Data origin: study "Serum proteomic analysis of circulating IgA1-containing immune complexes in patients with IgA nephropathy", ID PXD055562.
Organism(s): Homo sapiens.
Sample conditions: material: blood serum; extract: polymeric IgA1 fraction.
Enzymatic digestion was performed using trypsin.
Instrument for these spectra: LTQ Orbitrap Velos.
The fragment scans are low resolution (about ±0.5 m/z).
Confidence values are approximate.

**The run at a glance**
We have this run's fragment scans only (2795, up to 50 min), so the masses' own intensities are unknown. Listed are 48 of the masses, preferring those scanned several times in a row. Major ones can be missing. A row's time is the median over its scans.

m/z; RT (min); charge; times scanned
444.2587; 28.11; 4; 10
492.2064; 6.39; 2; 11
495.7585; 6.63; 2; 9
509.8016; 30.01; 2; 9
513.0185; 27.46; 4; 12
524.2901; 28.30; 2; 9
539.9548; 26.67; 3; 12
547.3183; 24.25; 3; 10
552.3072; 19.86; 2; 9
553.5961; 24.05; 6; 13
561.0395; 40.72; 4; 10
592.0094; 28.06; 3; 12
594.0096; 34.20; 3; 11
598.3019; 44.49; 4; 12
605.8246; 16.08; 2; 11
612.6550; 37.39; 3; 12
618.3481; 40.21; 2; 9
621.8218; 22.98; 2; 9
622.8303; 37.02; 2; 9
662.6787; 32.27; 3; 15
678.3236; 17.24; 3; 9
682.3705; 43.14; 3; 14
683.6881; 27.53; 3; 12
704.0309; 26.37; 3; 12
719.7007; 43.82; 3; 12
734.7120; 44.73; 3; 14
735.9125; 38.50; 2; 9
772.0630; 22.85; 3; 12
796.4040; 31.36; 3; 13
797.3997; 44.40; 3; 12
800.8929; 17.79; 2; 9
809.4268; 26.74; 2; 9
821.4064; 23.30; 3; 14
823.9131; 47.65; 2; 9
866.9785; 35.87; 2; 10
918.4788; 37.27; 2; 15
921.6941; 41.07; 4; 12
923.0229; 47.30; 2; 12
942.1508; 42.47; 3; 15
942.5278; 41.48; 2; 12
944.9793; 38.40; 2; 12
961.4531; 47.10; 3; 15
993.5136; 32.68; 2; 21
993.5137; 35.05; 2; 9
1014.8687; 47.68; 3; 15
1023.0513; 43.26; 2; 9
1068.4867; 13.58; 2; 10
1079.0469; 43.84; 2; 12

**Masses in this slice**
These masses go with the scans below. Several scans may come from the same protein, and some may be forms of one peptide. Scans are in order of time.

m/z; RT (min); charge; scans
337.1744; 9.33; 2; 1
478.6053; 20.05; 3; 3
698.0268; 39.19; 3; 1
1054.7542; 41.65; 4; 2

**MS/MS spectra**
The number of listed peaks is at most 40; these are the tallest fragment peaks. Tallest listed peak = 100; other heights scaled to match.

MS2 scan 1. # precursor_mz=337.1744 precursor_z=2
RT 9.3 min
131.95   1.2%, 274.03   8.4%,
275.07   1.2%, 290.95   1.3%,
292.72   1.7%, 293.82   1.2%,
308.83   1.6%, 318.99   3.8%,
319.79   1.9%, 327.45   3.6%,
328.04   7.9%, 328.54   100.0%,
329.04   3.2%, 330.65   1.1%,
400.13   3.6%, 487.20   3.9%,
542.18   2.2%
Ions assigned: 400.13: y4, 542.18: y6, 274.03: b3, 328.54: precursor-H2O++
Likeliest peptide: MAAAGPR
Match probability: 0.80
Also possible: none of these, probability 0.20
Source protein: Desmocollin-3 (DSC3, Q14574), if the peptide is right

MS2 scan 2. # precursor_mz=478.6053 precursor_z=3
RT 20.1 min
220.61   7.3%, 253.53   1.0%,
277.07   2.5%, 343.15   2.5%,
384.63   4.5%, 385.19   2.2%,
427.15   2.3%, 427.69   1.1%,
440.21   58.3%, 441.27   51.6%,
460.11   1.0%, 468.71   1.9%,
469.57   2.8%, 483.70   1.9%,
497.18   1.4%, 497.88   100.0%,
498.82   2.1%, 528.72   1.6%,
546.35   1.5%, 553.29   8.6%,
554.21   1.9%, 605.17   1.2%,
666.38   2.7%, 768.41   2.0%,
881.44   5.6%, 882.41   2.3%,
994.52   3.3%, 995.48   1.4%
Ions assigned: 343.15: y3, 881.44: y9, 440.21: y13+++, 553.29: b5, 277.07: b5++, 554.21: b5 M+1, 882.41: y9 M+1
Likeliest peptide: DSHGRVAIVVGAPR
Match probability: 0.30
Also possible: none of these, probability 0.70
Source protein: Integrin alpha-IIb (ITGA2B, P08514), if the peptide is right

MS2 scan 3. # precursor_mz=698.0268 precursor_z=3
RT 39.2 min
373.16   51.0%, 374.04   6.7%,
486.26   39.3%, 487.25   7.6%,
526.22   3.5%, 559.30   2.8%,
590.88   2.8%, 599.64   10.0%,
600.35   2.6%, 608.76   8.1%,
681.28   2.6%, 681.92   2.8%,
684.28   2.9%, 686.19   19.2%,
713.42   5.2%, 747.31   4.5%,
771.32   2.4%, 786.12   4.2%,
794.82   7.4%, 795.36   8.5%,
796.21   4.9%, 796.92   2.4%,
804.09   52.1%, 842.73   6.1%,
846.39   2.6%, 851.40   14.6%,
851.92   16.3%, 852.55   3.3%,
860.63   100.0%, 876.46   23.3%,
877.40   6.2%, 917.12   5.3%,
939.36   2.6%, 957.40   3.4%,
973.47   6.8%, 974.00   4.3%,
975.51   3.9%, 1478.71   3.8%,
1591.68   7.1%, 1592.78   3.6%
Ions assigned: 876.46: y8, 975.51: y9, 747.31: b7, 559.30: b10++, 608.76: b11++, 957.40: y9-H2O, 373.16: y7++ or b10+++, 877.40: y8 M+1
Likeliest peptide: VHGGHQMTIRVMNNSAALR
Match probability: 0.60
Also possible: none of these, probability 0.40
Source protein: Zona pellucida sperm-binding protein 2 (ZP2, Q05996), if the peptide is right

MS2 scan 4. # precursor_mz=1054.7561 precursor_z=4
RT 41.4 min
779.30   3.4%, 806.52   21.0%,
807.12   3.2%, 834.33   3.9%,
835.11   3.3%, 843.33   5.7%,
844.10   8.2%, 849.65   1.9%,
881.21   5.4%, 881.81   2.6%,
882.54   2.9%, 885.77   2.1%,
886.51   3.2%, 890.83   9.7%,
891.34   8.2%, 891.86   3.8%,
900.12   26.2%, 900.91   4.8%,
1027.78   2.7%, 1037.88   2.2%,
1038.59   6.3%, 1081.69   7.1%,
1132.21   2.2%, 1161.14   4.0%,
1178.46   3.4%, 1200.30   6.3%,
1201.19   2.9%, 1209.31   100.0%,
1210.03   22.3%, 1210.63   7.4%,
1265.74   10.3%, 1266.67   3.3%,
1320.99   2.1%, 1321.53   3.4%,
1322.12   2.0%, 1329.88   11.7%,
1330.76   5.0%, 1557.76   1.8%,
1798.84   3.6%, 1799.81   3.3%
Ions assigned: 806.52: y16++, 1329.88: y25++, 1557.76: b13, 1209.31: y34-H2O+++
Likeliest peptide: VTWWSWGWSPGLNALFPSNRDFEGPRGHGGGLASPWHP
Match probability: 0.60
Also possible: TPFVTHPGYDTGNGIQLPGTSGQQPSVGQQMIFEEHGFR via the M+1 peak, probability 0.15; none of these, probability 0.25
Another sequence also explains some of the peaks.
Source protein: Isoform 5 of p53-induced death domain-containing protein 1 (PIDD1, Q9HB75-5), if the peptide is right

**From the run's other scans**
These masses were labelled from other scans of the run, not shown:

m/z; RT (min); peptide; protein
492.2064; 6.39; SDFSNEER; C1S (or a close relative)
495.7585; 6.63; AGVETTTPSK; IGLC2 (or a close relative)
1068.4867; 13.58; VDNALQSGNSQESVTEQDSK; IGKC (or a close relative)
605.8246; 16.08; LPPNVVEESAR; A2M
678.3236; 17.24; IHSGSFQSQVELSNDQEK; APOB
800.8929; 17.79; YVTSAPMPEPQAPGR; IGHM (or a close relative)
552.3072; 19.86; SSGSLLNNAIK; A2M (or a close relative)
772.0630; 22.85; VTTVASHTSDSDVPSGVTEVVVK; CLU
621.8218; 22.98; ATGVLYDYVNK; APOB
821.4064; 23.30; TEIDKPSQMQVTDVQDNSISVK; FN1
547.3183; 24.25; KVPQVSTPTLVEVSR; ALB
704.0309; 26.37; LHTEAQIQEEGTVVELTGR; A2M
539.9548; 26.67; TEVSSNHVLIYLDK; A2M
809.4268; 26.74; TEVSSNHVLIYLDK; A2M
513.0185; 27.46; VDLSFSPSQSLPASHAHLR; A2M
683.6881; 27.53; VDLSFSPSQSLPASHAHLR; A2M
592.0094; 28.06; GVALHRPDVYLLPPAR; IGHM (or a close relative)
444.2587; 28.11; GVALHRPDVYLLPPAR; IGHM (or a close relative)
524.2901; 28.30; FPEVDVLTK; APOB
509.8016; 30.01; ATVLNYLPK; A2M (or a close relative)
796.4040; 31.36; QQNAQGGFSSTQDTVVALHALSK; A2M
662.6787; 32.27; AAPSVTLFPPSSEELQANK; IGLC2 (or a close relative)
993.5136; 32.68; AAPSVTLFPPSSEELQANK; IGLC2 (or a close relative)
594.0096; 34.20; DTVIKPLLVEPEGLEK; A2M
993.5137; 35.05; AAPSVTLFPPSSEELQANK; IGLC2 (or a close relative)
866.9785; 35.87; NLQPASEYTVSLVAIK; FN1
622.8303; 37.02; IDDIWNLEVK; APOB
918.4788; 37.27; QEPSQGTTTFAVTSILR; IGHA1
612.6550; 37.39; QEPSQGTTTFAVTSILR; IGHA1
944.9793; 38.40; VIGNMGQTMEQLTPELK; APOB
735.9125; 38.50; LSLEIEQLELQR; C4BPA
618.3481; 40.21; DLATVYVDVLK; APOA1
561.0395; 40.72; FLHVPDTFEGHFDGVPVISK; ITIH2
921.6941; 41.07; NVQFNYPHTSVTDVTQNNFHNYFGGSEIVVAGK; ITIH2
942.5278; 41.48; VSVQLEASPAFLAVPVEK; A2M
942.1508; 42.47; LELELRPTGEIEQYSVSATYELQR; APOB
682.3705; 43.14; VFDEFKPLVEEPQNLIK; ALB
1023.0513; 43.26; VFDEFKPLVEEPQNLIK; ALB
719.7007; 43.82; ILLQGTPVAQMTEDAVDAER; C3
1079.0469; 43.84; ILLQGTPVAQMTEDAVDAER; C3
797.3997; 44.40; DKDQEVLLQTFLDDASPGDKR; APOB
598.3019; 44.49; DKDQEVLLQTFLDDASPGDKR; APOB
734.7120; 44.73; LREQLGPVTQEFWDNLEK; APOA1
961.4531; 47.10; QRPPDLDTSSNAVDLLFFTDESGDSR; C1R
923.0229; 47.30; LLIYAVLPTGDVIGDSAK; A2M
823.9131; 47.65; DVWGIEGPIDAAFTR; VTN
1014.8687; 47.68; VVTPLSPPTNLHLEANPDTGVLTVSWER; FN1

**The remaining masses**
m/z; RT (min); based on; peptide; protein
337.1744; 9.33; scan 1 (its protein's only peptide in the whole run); MAAAGPR (uncertain); DSC3, if the peptide is right (rests on one peptide)
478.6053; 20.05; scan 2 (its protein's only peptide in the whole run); DSHGRVAIVVGAPR (only a guess); ITGA2B, if the peptide is right (rests on one peptide)
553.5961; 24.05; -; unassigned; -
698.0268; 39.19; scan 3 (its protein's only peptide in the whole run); VHGGHQMTIRVMNNSAALR (uncertain); ZP2, if the peptide is right (rests on one peptide)
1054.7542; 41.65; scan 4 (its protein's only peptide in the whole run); VTWWSWGWSPGLNALFPSNRDFEGPRGHGGGLASPWHP (uncertain); PIDD1, if the peptide is right (rests on one peptide)